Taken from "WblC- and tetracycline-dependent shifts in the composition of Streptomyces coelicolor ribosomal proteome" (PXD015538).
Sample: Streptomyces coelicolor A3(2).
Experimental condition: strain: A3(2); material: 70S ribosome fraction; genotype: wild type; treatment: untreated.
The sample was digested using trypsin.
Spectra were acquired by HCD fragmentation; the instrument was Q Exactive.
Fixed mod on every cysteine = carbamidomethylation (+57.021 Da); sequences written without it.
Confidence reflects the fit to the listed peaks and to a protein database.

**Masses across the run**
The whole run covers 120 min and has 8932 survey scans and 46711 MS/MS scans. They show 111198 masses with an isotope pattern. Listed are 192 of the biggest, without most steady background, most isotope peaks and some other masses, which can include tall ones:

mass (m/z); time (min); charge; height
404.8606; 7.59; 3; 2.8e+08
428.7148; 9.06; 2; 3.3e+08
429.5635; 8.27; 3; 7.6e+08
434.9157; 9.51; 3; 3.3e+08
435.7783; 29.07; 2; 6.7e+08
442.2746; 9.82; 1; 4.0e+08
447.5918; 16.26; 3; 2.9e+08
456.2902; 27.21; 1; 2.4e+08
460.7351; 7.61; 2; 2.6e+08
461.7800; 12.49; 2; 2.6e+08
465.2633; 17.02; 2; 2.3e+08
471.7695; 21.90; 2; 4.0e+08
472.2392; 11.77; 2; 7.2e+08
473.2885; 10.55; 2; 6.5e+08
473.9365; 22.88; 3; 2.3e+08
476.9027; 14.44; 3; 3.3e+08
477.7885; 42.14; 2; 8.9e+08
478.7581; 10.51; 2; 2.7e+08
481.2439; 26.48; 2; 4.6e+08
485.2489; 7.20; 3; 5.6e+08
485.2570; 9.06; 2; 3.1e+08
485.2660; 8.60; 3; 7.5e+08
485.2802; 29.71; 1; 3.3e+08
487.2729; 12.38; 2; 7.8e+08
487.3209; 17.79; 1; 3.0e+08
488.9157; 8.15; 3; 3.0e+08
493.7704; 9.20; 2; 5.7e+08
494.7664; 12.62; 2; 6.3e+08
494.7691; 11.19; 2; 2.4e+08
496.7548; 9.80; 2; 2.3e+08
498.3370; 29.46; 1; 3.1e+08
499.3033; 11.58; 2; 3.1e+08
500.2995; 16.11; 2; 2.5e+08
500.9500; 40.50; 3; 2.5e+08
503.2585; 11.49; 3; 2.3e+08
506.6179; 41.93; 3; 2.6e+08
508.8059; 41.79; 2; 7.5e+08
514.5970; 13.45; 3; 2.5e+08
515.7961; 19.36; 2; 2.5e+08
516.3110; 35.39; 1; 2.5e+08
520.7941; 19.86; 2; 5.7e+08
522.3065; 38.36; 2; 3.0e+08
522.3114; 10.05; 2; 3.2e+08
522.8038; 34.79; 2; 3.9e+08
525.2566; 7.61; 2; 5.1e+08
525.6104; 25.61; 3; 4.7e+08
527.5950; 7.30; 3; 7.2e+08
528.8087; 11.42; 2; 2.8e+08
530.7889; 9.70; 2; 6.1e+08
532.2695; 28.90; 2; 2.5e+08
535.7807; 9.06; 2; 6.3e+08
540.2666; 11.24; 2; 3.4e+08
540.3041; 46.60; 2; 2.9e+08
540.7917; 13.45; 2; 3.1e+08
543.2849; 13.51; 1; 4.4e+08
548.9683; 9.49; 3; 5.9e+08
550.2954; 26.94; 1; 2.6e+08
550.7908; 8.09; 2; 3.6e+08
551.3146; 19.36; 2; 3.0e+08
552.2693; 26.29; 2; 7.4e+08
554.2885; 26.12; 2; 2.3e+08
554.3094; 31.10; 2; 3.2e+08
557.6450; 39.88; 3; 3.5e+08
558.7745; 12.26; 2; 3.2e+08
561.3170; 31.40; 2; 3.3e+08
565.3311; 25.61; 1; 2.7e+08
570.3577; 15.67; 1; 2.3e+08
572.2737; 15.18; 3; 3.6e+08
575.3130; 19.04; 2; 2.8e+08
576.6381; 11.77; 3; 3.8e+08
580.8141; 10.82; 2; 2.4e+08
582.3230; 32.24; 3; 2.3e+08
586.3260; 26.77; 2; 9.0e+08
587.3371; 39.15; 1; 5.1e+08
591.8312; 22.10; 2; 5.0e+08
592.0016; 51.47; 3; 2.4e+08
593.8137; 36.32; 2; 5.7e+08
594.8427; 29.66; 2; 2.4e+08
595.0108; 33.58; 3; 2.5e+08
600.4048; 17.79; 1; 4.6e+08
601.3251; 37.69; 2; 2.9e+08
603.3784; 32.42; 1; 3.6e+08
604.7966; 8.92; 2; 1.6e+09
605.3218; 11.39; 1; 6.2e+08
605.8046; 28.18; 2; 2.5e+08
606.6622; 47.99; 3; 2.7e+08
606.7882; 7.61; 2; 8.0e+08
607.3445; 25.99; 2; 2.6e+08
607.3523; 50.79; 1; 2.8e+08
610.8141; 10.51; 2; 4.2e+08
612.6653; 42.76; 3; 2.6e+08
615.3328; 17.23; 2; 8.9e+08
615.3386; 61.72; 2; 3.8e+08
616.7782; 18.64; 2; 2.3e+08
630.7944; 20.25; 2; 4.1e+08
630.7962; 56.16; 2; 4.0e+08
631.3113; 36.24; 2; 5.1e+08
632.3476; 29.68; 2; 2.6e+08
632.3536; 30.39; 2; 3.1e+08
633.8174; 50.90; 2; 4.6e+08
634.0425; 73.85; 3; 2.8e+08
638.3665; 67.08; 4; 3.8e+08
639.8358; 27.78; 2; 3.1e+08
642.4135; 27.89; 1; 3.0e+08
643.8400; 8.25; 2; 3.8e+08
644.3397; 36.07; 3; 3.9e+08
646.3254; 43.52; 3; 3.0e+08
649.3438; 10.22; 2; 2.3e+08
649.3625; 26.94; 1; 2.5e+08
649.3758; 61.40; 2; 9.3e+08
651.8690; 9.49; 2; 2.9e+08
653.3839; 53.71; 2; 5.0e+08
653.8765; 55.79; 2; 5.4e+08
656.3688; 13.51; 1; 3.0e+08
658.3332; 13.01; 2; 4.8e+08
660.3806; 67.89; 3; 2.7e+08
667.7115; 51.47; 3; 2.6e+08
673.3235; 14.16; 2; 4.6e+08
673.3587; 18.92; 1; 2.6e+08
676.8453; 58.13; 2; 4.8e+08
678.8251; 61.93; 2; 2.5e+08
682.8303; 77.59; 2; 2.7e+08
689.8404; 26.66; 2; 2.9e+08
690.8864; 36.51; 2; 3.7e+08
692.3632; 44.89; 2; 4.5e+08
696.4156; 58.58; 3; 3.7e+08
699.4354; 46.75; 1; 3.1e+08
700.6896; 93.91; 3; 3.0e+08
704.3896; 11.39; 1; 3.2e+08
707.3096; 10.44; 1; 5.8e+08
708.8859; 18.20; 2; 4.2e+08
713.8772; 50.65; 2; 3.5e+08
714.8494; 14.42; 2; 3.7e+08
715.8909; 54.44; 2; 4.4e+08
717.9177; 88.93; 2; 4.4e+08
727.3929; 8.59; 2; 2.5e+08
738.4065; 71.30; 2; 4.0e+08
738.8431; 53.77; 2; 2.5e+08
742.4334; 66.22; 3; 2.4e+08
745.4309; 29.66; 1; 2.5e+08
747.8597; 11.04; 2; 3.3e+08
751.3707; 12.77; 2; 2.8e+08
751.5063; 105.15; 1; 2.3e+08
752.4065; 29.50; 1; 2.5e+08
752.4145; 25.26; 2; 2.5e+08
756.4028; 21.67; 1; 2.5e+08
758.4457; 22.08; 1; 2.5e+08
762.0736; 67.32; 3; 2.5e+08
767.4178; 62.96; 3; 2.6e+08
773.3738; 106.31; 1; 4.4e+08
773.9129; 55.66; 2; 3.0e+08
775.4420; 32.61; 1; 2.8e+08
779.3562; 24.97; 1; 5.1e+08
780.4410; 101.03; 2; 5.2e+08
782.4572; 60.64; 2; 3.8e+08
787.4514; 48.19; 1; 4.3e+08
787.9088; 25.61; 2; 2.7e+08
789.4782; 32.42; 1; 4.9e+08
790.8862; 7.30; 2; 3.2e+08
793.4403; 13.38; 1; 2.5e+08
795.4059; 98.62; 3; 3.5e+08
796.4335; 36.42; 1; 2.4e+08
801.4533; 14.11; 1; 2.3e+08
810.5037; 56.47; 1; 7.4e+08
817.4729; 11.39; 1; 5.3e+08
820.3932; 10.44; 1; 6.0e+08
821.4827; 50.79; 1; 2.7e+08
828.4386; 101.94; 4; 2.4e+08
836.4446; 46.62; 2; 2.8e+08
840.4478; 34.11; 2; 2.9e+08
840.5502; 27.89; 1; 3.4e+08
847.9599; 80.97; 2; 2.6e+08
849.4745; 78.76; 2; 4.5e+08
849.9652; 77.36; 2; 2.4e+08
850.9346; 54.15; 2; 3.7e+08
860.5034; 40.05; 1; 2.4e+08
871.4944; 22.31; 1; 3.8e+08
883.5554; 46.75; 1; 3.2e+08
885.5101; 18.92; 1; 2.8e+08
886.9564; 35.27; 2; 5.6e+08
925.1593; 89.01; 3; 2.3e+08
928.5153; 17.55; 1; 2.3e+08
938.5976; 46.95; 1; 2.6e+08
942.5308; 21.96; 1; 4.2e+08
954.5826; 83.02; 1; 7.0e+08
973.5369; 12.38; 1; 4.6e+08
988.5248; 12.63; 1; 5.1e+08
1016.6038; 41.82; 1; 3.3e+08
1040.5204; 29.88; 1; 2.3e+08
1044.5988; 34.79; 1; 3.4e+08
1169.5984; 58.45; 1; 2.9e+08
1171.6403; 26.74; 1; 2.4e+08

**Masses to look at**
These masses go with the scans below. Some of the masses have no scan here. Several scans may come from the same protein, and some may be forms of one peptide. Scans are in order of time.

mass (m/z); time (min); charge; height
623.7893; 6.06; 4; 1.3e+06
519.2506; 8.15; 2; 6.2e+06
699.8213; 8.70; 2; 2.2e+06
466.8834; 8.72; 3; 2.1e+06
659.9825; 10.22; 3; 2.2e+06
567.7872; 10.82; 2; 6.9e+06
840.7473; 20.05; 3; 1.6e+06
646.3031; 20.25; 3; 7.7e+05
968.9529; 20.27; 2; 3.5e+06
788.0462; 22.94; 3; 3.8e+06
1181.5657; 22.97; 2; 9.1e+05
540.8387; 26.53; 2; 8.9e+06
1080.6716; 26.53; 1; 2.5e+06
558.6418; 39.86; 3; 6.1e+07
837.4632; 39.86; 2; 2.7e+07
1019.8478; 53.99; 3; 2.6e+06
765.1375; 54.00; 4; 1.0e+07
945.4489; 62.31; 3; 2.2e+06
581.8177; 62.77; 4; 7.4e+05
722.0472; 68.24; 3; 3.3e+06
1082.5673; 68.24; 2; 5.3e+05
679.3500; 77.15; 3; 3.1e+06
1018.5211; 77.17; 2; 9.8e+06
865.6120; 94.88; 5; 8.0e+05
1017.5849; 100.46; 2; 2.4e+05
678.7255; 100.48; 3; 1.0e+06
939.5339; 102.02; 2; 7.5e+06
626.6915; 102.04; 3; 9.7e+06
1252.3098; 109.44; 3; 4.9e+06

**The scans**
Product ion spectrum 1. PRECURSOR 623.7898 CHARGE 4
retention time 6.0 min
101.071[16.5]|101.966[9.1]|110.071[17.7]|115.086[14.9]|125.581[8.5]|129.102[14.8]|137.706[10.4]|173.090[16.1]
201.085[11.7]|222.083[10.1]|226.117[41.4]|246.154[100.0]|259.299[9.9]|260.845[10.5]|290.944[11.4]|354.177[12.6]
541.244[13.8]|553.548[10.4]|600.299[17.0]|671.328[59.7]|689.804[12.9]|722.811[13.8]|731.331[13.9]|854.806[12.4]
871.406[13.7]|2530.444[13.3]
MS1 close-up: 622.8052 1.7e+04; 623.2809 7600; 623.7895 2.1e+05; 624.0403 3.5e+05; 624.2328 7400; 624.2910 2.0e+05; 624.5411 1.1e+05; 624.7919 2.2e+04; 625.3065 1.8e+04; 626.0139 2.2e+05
Peak labels:
246.154 y2
731.331 y7
541.244 y15+++
201.085 b2
871.406 b9
689.804 y13-H2O++
173.090 a2
226.117 int(PQ)
101.071 Q immonium
110.071 H immonium
Best hit: AEPKADTSAPQQSQGHQQGQGDAR
Confidence in the match: 60%
Close rivals: none

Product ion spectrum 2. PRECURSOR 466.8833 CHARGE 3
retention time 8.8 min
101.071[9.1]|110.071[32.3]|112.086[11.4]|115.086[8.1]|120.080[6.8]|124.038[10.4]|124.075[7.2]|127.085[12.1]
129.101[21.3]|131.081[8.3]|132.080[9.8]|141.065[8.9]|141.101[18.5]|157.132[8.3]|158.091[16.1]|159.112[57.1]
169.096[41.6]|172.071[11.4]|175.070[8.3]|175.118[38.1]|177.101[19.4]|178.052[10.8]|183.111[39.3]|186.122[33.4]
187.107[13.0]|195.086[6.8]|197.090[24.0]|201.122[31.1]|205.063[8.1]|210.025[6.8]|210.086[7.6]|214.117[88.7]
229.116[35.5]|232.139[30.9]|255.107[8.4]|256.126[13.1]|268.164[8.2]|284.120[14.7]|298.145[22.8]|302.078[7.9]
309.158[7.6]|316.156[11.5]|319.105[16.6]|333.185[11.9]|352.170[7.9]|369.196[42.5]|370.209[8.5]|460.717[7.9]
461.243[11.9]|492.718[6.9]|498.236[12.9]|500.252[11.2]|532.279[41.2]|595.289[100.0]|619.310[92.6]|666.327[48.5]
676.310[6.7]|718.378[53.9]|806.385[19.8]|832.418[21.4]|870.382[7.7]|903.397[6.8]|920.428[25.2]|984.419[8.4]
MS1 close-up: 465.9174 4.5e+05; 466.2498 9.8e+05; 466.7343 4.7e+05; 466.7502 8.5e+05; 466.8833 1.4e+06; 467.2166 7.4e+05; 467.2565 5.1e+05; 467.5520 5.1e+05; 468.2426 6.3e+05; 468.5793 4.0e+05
Peak labels:
175.118 y1
232.139 y2
369.196 y3
498.236 y4
595.289 y5
666.327 y6
870.382 y8
984.419 y9
492.718 y9++
229.116 b2
158.091 y1-NH3
352.170 y3-NH3
806.385 y8-CH4SO
920.428 y9-CH4SO
460.717 y9-CH4SO++
201.122 a2
319.105 int(NGM[+15.9949])
110.071 H immonium
112.086 R-NH3 immonium
Best hit: LDSVNGM[+15.9949]APEHGR
Confidence in the match: 99%
Close rivals: none

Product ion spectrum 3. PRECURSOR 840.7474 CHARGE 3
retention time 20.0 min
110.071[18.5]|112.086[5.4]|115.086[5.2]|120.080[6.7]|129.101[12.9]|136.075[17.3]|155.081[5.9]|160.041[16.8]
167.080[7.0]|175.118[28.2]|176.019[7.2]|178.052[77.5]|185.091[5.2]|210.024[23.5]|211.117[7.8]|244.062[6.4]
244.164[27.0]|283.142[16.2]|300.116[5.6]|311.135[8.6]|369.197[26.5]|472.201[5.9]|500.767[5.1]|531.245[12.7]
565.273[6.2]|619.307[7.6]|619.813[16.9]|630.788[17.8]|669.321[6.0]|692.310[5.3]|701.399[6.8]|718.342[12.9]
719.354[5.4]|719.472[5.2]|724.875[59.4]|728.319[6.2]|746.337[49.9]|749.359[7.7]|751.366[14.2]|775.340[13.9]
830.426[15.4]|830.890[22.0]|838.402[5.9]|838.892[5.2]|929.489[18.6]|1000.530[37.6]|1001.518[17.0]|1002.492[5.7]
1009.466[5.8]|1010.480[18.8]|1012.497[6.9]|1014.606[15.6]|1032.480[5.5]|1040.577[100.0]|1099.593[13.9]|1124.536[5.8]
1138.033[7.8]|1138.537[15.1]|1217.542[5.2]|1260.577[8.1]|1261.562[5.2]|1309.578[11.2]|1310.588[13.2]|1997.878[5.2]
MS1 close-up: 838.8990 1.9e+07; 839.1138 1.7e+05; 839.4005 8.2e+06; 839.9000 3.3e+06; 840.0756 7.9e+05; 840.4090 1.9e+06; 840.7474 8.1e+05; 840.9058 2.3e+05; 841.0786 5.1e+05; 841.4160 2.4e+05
Peak labels:
244.164 y2
701.399 y6
830.426 y7
929.489 y8
1000.530 y9
500.767 y9++
1099.593 y10
838.402 y16++
531.245 b5
746.337 b8
1217.542 b13
1138.033 b23++
129.101 y1-H2O
211.117 b2-NH3
728.319 b8-H2O
718.342 a8
472.201 int(PSATD)
112.086 R-NH3 immonium
1138.537 b23++ 13C
Best hit: RATSDAGSPSATDTTVAVETRAEPK via the M+2 peak
Confidence in the match: 90%
Close rivals: none

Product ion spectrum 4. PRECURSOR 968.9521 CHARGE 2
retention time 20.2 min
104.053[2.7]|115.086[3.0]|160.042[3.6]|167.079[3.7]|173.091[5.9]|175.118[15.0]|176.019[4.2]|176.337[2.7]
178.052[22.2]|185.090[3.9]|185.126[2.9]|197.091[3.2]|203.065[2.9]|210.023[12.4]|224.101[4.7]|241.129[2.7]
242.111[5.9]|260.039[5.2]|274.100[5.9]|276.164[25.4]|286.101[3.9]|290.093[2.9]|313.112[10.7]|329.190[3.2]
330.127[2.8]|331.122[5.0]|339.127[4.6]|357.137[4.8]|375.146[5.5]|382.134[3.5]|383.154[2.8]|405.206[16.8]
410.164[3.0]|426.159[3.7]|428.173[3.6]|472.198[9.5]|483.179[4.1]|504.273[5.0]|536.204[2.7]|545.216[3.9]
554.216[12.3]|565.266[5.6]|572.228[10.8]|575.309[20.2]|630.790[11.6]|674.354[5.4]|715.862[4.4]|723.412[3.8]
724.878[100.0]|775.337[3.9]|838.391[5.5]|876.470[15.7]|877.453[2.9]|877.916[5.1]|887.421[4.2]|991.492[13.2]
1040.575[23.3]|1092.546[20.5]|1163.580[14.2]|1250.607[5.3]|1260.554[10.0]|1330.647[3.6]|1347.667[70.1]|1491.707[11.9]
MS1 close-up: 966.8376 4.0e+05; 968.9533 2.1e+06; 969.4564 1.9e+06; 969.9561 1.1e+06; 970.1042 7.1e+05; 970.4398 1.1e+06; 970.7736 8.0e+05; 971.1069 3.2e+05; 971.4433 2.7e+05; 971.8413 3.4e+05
Peak labels:
175.118 y1
276.164 y2
405.206 y3
504.273 y4
575.309 y5
876.470 y8
991.492 y9
1092.546 y10
1163.580 y11
1250.607 y12
1347.667 y13
1491.707 y15
173.091 b2
375.146 b4
1330.647 y13-NH3
242.111 b3-H2O
357.137 b4-H2O
428.173 b5-H2O
572.228 b7-H2O
167.079 int(SP-H2O)
185.090 int(SP)
203.065 int(SD)
274.100 int(SDA)
331.122 int(SDAG)
472.198 int(PSATD)
Best hit: ATSDAGSPSATDTTVAVETR
Confidence in the match: 99%
Close rivals: none

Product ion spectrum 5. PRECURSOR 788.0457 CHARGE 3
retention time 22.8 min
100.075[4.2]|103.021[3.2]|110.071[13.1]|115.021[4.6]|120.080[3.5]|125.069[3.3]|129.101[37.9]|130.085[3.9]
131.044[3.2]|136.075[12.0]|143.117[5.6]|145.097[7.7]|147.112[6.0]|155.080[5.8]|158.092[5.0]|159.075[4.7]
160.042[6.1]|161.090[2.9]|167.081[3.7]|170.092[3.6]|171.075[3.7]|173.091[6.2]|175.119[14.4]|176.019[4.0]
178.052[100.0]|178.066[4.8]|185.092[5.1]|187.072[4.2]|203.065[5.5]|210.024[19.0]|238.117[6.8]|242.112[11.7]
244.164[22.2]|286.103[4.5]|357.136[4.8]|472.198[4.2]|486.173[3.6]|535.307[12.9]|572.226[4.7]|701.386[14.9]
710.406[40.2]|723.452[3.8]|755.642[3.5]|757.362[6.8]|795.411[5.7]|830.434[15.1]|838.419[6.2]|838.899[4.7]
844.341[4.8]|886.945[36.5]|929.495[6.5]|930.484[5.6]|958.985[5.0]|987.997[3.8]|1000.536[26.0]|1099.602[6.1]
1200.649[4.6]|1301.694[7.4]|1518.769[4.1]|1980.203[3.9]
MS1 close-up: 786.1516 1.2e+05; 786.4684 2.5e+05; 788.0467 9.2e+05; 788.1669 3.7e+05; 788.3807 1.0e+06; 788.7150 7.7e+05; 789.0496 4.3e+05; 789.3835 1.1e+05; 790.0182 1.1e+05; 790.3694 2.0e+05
Compared with scan 4, this peptide measures about 425.23 Da heavier. Recurring here: scan 4's b2. Shifted by that mass: that scan's y2 to 701.386 (y6 here), y3 to 830.434 (y7 here), y4 to 929.495 (y8 here), y5 to 1000.536 (y9 here), y8 to 1301.694 (y12 here).
Peak labels:
147.112 y1
244.164 y2
701.386 y6
830.434 y7
929.495 y8
1000.536 y9
1099.602 y10
1200.649 y11
1301.694 y12
838.419 y16++
886.945 y17++
958.985 y19++
173.091 b2
129.101 y1-H2O
130.085 y1-NH3
155.080 b2-H2O
242.112 b3-H2O
357.136 b4-H2O
572.226 b7-H2O
145.097 a2
472.198 int(PSATD)
Best hit: ATSDAGSPSATDTTVAVETRAEPK
Confidence in the match: 99%
Close rivals: none

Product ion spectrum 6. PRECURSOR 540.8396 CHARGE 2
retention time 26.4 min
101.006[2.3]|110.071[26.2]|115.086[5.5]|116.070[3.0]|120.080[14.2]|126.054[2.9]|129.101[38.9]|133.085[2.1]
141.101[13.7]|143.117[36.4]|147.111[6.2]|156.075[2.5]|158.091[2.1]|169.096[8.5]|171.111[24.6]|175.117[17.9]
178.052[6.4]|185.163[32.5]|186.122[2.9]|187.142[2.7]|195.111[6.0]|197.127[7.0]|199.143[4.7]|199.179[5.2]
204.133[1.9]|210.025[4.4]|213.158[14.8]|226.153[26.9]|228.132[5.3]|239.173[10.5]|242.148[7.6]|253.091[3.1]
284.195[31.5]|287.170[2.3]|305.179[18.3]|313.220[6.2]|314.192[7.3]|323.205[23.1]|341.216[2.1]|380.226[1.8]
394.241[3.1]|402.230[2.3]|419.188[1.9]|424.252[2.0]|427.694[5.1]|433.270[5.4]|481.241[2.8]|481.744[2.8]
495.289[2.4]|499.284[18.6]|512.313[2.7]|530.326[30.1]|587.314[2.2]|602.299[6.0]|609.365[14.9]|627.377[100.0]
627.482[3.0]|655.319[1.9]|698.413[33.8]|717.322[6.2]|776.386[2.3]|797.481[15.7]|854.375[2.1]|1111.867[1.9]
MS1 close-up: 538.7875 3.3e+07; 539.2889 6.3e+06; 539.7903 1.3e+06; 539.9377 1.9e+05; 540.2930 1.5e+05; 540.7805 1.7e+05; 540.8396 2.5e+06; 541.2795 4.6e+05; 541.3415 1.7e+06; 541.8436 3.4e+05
Peak labels:
147.111 y1
204.133 y2
305.179 y3
433.270 y4
530.326 y5
627.377 y6
314.192 y6++
698.413 y7
797.481 y8
171.111 b2
284.195 b3
129.101 y1-H2O
186.122 y2-H2O
287.170 y3-H2O
512.313 y5-H2O
609.365 y6-H2O
143.117 a2
141.101 int(AP-CO)
169.096 int(AP)
185.163 int(IV-CO)
195.111 int(PP)
213.158 int(IV)
226.153 int(PK)
323.205 int(PPK)
394.241 int(APPK)
424.252 int(PPKT)
Best hit: GLIVAPPKTGK
Confidence in the match: 99%
Close rivals: none

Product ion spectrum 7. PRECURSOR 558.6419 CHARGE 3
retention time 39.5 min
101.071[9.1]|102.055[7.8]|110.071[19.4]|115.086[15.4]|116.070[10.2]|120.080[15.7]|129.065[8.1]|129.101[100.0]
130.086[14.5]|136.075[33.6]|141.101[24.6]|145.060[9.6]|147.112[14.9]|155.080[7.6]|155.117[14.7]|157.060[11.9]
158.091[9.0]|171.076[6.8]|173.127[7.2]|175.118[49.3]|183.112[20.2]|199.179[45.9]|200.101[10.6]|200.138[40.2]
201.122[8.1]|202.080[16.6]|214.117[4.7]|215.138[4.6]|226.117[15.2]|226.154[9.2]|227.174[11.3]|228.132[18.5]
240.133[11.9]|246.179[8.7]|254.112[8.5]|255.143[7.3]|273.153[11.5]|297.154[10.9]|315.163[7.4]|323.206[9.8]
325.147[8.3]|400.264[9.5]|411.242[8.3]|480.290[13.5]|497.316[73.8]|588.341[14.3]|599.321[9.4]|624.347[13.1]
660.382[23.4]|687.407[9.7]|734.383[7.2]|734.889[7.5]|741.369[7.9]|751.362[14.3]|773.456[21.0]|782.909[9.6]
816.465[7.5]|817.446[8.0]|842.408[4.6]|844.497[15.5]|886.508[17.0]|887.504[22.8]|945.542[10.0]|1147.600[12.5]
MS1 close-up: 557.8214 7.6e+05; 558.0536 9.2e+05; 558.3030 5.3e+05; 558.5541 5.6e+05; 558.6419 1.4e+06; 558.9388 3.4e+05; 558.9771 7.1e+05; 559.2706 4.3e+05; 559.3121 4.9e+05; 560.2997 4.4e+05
Peak labels:
175.118 y1
400.264 y3
497.316 y4
660.382 y5
773.456 y6
844.497 y7
945.542 y8
1147.600 y10
227.174 b2
158.091 y1-NH3
480.290 y4-NH3
199.179 a2
202.080 int(SGG)
214.117 int(GGV)
315.163 int(LSGG)
323.206 int(PPK)
136.075 Y immonium
Best hit: ILSGGVDSTALYPPKR
Confidence in the match: 99%
Close rivals: none

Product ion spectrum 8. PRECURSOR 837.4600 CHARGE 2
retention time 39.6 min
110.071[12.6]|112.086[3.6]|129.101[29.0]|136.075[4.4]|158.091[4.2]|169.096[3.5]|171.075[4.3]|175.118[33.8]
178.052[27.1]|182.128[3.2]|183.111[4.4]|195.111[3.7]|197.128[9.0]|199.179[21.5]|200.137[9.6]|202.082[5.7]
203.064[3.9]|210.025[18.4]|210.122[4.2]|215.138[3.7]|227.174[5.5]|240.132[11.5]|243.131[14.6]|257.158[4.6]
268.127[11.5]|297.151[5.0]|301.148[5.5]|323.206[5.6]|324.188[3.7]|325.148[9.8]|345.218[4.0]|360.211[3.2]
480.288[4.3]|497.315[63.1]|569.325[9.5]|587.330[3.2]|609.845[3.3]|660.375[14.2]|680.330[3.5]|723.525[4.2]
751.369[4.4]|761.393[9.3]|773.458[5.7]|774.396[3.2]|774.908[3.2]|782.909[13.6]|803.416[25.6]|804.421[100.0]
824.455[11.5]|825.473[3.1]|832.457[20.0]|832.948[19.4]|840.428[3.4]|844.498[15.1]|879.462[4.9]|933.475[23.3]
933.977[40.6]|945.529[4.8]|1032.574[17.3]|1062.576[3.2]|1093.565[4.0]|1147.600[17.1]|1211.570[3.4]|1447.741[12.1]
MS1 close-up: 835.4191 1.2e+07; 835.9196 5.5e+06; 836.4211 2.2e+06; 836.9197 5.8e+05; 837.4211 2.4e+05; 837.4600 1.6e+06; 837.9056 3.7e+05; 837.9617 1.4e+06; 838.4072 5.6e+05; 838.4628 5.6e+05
Same neutral mass as scan 7, at another charge and at about the same time. The peaks in common include that scan's b2, y1, y4, y5, y6, y7 and y10.
Peak labels:
175.118 y1
497.315 y4
660.375 y5
773.458 y6
844.498 y7
1032.574 y9
1147.600 y10
1447.741 y14
227.174 b2
158.091 y1-NH3
480.288 y4-NH3
199.179 a2
202.082 int(SGG)
301.148 int(SGGV)
323.206 int(PPK)
112.086 R-NH3 immonium
136.075 Y immonium
Best hit: ILSGGVDSTALYPPKR
Confidence in the match: 99%
Close rivals: none

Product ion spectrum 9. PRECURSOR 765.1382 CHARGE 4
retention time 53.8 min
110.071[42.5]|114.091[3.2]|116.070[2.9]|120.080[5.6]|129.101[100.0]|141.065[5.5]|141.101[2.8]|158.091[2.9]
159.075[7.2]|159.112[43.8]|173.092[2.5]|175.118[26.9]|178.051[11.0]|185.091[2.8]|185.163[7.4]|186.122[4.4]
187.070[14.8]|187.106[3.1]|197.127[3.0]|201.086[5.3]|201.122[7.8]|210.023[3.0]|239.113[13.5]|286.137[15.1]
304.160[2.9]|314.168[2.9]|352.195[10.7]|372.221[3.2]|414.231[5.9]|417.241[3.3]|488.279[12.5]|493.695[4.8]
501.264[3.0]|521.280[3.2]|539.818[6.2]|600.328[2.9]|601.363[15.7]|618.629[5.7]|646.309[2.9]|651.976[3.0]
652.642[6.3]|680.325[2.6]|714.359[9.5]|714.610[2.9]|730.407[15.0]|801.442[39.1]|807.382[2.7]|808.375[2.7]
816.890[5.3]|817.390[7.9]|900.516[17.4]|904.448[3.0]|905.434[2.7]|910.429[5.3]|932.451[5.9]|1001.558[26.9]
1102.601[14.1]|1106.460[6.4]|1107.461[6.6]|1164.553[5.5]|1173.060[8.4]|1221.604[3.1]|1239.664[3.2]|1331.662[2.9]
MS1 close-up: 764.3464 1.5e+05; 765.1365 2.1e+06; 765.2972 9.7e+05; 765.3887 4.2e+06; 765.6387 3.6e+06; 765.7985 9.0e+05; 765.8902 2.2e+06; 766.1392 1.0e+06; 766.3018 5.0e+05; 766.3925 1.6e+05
Peak labels:
175.118 y1
304.160 y2
417.241 y3
488.279 y4
601.363 y5
730.407 y6
801.442 y7
900.516 y8
1001.558 y9
1102.601 y10
1239.664 y11
1173.060 y21++
187.106 b2
372.221 b4
501.264 b5
600.328 b6
652.642 b18+++
158.091 y1-NH3
1164.553 y21-NH3++
159.112 a2
159.075 int(GE-CO)
173.092 int(AE-CO)
186.122 int(KG)
187.070 int(GE)
201.086 int(AE)
201.122 int(IS)
239.113 int(HT)
286.137 int(GEV)
314.168 int(AEL)
414.231 int(VKGE)
110.071 H immonium
120.080 F immonium
Best hit: SVKGEVISSTFDRPAEDHTTVAELAIER
Confidence in the match: 99%
Close rivals: none

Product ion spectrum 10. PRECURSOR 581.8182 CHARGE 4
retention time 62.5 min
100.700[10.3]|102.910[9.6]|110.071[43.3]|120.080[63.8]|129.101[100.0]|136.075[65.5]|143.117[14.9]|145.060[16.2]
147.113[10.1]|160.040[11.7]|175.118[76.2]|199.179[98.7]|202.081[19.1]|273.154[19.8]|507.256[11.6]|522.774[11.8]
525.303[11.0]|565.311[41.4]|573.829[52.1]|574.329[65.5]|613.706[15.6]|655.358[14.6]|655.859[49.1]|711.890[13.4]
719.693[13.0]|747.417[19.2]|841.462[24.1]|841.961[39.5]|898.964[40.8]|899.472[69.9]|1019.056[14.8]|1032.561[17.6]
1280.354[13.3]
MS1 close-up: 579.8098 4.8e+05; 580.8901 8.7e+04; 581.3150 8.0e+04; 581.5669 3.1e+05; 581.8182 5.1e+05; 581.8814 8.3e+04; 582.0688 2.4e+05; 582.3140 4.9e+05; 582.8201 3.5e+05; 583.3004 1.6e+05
Peak labels:
175.118 y1
525.303 y9++
573.829 y10++
655.358 y11++
711.890 y12++
747.417 y13++
841.462 y15++
898.964 y16++
1032.561 y9-NH3
565.311 y10-NH3++
199.179 a2
145.060 int(SG)
202.081 int(SGG)
120.080 F immonium
136.075 Y immonium
574.329 y10++ 13C
655.859 y11++ 13C
841.961 y15++ 13C
899.472 y16++ 13C
Best hit: ILSGGVDSTALYPPKRFFGAAR via the M+1 peak
Confidence in the match: 90%
Close rivals: none

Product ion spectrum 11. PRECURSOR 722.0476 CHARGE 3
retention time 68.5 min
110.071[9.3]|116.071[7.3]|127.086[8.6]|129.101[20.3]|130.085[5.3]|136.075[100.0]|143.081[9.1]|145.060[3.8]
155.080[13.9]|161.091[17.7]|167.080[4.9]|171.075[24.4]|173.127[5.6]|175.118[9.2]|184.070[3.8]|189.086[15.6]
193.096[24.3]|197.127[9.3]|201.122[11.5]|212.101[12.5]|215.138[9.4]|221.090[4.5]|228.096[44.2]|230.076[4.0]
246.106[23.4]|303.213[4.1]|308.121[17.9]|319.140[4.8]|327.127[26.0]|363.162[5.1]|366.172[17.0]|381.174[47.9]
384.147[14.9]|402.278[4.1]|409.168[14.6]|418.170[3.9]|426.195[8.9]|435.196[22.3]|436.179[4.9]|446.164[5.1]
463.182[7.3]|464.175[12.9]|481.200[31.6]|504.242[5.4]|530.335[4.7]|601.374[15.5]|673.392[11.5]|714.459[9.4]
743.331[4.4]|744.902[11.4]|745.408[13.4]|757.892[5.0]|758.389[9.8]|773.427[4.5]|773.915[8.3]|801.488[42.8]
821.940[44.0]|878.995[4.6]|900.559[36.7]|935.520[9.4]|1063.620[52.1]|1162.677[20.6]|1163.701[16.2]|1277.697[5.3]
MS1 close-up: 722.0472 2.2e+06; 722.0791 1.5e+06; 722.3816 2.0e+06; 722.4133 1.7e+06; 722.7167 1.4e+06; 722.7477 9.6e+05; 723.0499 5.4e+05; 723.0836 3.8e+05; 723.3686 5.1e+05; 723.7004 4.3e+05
Peak labels:
303.213 y2
402.278 y3
530.335 y4
601.374 y5
714.459 y6
801.488 y7
900.559 y8
1063.620 y9
1162.677 y10
1277.697 y11
744.902 y13++
773.427 y14++
821.940 y15++
189.086 b2
246.106 b3
409.168 b4
129.101 y1-H2O
130.085 y1-NH3
171.075 b2-H2O
228.096 b3-H2O
504.242 b5-H2O
161.091 a2
381.174 a4
127.086 int(PG-CO)
145.060 int(SG)
155.080 int(PG)
173.127 int(SL-CO)
193.096 int(GY-CO)
201.122 int(SL)
212.101 int(PN)
221.090 int(GY)
230.076 int(ND)
308.121 int(SGY)
327.127 int(PND)
366.172 int(PGPN)
384.147 int(GPND)
426.195 int(PNDV)
481.200 int(PGPND)
136.075 Y immonium
745.408 y13++ 13C
Best hit: TSGYLPGPNDVYVSLAQVRK
Confidence in the match: 99%
Close rivals: none

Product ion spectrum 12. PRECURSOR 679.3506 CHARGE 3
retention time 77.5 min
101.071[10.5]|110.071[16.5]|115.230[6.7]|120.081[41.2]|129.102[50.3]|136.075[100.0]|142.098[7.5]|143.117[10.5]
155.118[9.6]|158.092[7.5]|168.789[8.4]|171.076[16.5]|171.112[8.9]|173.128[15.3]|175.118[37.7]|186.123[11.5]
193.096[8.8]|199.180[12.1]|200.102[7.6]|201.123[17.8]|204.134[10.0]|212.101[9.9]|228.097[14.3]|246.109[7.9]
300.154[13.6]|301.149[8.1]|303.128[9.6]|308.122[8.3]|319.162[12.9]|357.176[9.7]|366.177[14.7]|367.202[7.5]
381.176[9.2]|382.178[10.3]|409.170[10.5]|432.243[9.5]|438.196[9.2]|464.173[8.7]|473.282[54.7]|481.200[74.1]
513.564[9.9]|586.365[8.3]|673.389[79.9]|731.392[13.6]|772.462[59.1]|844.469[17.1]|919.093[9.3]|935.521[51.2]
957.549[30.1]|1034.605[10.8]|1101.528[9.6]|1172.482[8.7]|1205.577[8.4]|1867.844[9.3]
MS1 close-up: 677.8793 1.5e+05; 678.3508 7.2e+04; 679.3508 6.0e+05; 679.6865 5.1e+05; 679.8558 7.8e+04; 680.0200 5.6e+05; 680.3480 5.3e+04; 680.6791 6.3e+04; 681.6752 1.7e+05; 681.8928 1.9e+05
Compared with scan 11, the neutral mass is about 128.09 Da lighter. Shared peaks include that scan's b3 and b4. Moved by the same mass: scan 11's y2 to 175.118 (y1 here), y5 to 473.282 (y4 here), y6 to 586.365 (y5 here), y7 to 673.389 (y6 here), y8 to 772.462 (y7 here).
Peak labels:
175.118 y1
473.282 y4
586.365 y5
673.389 y6
772.462 y7
935.521 y8
1034.605 y9
246.109 b3
409.170 b4
1101.528 b11
158.092 y1-NH3
171.076 b2-H2O
228.097 b3-H2O
381.176 a4
173.128 int(SL-CO)
200.102 int(AQ)
201.123 int(SL)
212.101 int(PN)
308.122 int(SGY)
366.177 int(PGPN)
481.200 int(PGPND)
101.071 Q immonium
136.075 Y immonium
Best hit: TSGYLPGPNDVYVSLAQVR
Confidence in the match: 99%
Close rivals: none

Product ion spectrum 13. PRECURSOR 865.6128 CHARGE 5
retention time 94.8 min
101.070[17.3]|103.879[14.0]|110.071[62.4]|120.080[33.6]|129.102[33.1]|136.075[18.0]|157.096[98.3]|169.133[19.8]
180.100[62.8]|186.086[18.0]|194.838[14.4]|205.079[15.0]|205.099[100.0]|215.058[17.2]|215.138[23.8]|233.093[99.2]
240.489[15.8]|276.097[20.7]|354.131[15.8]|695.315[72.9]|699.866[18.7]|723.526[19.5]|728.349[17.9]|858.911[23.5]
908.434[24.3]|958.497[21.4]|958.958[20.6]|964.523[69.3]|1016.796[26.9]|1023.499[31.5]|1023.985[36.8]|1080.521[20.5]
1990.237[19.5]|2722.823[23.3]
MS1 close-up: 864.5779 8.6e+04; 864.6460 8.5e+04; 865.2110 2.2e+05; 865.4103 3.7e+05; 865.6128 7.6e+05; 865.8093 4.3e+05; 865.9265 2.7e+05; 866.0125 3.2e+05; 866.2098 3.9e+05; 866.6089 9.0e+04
Peak labels:
695.315 y11++
858.911 y14++
908.434 y15++
1023.499 y17++
233.093 b2
205.099 a2
101.070 Q immonium
110.071 H immonium
Best hit: TMIM[+15.9949]QAIANAITHNNPECHLMVVLVDERPEEVTDMQR via the M+2 peak
Confidence in the match: 45%
Close rivals: TMIMQAIANAITHNNPECHLM[+15.9949]VVLVDERPEEVTDMQR via the M+2 peak (prob. 5%)

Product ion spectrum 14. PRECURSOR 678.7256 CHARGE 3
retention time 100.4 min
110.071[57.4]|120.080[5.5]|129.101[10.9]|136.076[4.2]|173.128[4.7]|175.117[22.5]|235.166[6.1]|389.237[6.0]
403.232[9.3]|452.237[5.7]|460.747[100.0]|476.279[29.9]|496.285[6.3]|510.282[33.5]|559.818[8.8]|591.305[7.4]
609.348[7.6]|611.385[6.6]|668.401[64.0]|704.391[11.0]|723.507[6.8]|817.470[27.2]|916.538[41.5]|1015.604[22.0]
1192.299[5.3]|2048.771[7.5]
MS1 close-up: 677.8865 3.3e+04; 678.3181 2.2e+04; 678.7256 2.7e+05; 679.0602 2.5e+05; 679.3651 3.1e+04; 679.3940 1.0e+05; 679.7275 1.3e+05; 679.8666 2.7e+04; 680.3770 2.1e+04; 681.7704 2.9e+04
Peak labels:
175.117 y1
476.279 y4
591.305 y5
704.391 y6
817.470 y7
916.538 y8
1015.604 y9
611.385 b5
668.401 b6
403.232 b7++
460.747 b8++
510.282 b9++
559.818 b10++
609.348 b11++
452.237 b8-NH3++
110.071 H immonium
Best hit: RLVELGHDVVVLLDSITR
Confidence in the match: 99%
Close rivals: none

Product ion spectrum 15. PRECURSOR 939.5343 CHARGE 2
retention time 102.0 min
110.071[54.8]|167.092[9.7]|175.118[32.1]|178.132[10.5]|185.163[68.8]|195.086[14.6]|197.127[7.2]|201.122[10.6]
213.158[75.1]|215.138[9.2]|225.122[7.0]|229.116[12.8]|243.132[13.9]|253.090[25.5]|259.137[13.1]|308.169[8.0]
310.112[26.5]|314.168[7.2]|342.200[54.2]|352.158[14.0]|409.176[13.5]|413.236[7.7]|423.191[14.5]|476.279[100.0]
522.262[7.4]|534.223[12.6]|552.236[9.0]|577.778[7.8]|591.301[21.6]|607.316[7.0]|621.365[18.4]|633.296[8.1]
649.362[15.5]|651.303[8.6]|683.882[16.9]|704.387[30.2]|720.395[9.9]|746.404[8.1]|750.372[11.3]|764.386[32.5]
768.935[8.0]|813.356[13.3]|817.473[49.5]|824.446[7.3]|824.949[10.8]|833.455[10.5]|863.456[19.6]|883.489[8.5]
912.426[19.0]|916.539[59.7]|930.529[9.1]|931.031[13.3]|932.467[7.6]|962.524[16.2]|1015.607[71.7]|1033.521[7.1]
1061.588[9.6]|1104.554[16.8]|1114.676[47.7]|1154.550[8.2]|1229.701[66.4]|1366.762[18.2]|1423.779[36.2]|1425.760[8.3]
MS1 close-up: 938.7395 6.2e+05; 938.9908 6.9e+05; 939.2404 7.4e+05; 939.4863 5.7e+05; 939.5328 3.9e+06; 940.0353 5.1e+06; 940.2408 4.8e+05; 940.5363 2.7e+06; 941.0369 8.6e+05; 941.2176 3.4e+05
Against scan 14, this peptide measures about 156.10 Da lighter. The peaks in common include that scan's y1, y4, y5, y6, y7, y8 and y9.
Peak labels:
175.118 y1
476.279 y4
591.301 y5
704.387 y6
817.473 y7
916.539 y8
1015.607 y9
1114.676 y10
1229.701 y11
1366.762 y12
683.882 y12++
1423.779 y13
768.935 y14++
833.455 y15++
213.158 b2
342.200 b3
649.362 b6
764.386 b7
863.456 b8
962.524 b9
1061.588 b10
259.137 y2-NH3
824.446 y15-H2O++
824.949 y15-NH3++
185.163 a2
621.365 a6
930.529 p-H2O++
167.092 int(GH-CO)
195.086 int(GH)
197.127 int(IT-H2O)
201.122 int(SI)
215.138 int(IT)
225.122 int(EL-H2O)
229.116 int(VE)
243.132 int(EL)
253.090 int(HD)
308.169 int(LGH)
310.112 int(GHD)
314.168 int(DVV)
352.158 int(HDV)
413.236 int(DVVV)
110.071 H immonium
931.031 p-H2O++ 13C
Best hit: LVELGHDVVVLLDSITR
Confidence in the match: 99%
Close rivals: none

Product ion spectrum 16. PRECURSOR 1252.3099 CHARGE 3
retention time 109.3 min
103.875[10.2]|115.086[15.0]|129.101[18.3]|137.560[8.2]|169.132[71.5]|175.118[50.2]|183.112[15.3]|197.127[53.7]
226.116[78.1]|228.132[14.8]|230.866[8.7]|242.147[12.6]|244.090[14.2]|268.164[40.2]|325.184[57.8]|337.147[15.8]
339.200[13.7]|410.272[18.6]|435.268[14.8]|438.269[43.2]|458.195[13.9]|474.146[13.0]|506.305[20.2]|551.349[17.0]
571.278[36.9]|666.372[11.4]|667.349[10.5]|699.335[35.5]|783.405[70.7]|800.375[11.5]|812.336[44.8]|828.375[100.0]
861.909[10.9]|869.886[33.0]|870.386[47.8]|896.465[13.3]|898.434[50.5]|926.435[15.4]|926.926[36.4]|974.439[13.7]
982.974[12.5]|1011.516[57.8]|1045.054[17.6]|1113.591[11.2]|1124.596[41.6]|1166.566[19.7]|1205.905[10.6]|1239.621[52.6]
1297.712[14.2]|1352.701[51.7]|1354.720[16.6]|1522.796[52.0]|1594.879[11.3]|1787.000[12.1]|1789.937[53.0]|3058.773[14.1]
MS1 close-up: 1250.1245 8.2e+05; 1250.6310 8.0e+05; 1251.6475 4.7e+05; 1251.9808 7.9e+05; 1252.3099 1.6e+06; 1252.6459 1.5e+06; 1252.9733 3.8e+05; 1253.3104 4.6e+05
Peak labels:
175.118 y1
435.268 y3
506.305 y4
783.405 y6
898.434 y7
1011.516 y8
1124.596 y9
1239.621 y10
1352.701 y11
1522.796 y13
458.195 b4
571.278 b5
699.335 b6
828.375 b7
1166.566 b10
869.886 b15++
926.435 b16++
982.974 b17++
169.132 int(PV-CO)
197.127 int(PV)
226.116 int(PQ)
228.132 int(IN)
242.147 int(IQ)
244.090 int(NE)
268.164 int(PVA)
325.184 int(PVAG)
339.200 int(PQI)
438.269 int(PVAGI)
551.349 int(PVAGIL)
870.386 b15++ 13C
Best hit: GRDEIQEPQINEDDVLIPVAGILDILDNYAFIR via the M+1 peak
Confidence in the match: 99%
Close rivals: none

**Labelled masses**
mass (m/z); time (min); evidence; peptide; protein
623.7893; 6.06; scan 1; AEPKADTSAPQQSQGHQQGQGDAR (uncertain); rho, if the peptide is right
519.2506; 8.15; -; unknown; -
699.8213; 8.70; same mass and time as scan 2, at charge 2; LDSVNGM[+15.9949]APEHGR; rho
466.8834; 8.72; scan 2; LDSVNGM[+15.9949]APEHGR; rho
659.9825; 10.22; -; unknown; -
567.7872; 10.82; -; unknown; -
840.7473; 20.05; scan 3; RATSDAGSPSATDTTVAVETRAEPK via the M+2 peak; rho
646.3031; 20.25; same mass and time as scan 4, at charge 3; ATSDAGSPSATDTTVAVETR; rho
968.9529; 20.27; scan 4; ATSDAGSPSATDTTVAVETR; rho
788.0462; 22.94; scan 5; ATSDAGSPSATDTTVAVETRAEPK; rho
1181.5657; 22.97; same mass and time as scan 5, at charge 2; ATSDAGSPSATDTTVAVETRAEPK; rho
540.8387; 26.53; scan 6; GLIVAPPKTGK; rho
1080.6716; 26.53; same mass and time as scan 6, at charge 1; GLIVAPPKTGK; rho
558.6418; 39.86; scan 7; ILSGGVDSTALYPPKR; rho
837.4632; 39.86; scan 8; ILSGGVDSTALYPPKR; rho
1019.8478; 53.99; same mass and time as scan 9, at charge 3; SVKGEVISSTFDRPAEDHTTVAELAIER; rho
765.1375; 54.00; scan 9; SVKGEVISSTFDRPAEDHTTVAELAIER; rho
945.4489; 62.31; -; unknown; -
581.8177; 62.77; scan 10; ILSGGVDSTALYPPKRFFGAAR via the M+1 peak; rho
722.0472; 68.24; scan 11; TSGYLPGPNDVYVSLAQVRK; rho
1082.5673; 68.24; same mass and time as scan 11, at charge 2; TSGYLPGPNDVYVSLAQVRK; rho
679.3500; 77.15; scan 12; TSGYLPGPNDVYVSLAQVR; rho
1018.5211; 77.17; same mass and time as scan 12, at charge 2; TSGYLPGPNDVYVSLAQVR; rho
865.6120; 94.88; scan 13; TMIM[+15.9949]QAIANAITHNNPECHLMVVLVDERPEEVTDMQR via the M+2 peak (only a guess); rho, if the peptide is right
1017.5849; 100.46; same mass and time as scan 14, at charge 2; RLVELGHDVVVLLDSITR; rho
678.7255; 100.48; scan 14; RLVELGHDVVVLLDSITR; rho
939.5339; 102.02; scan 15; LVELGHDVVVLLDSITR; rho
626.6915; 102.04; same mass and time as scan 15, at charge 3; LVELGHDVVVLLDSITR; rho
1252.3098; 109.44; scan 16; GRDEIQEPQINEDDVLIPVAGILDILDNYAFIR via the M+1 peak; rho

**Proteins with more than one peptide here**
- Scans 2, 3, 4, 5, 6, 7, 8, 9, 10, 11, 12, 14, 15 and 16: 13 peptides of Transcription termination factor Rho (rho, Q8CJR6). These scans cover residues 172-196, 303-355, 386-398, 441-451, 489-516, 519-536 and 551-572 of its 694 residues. Scans 1 and 13 may belong here too.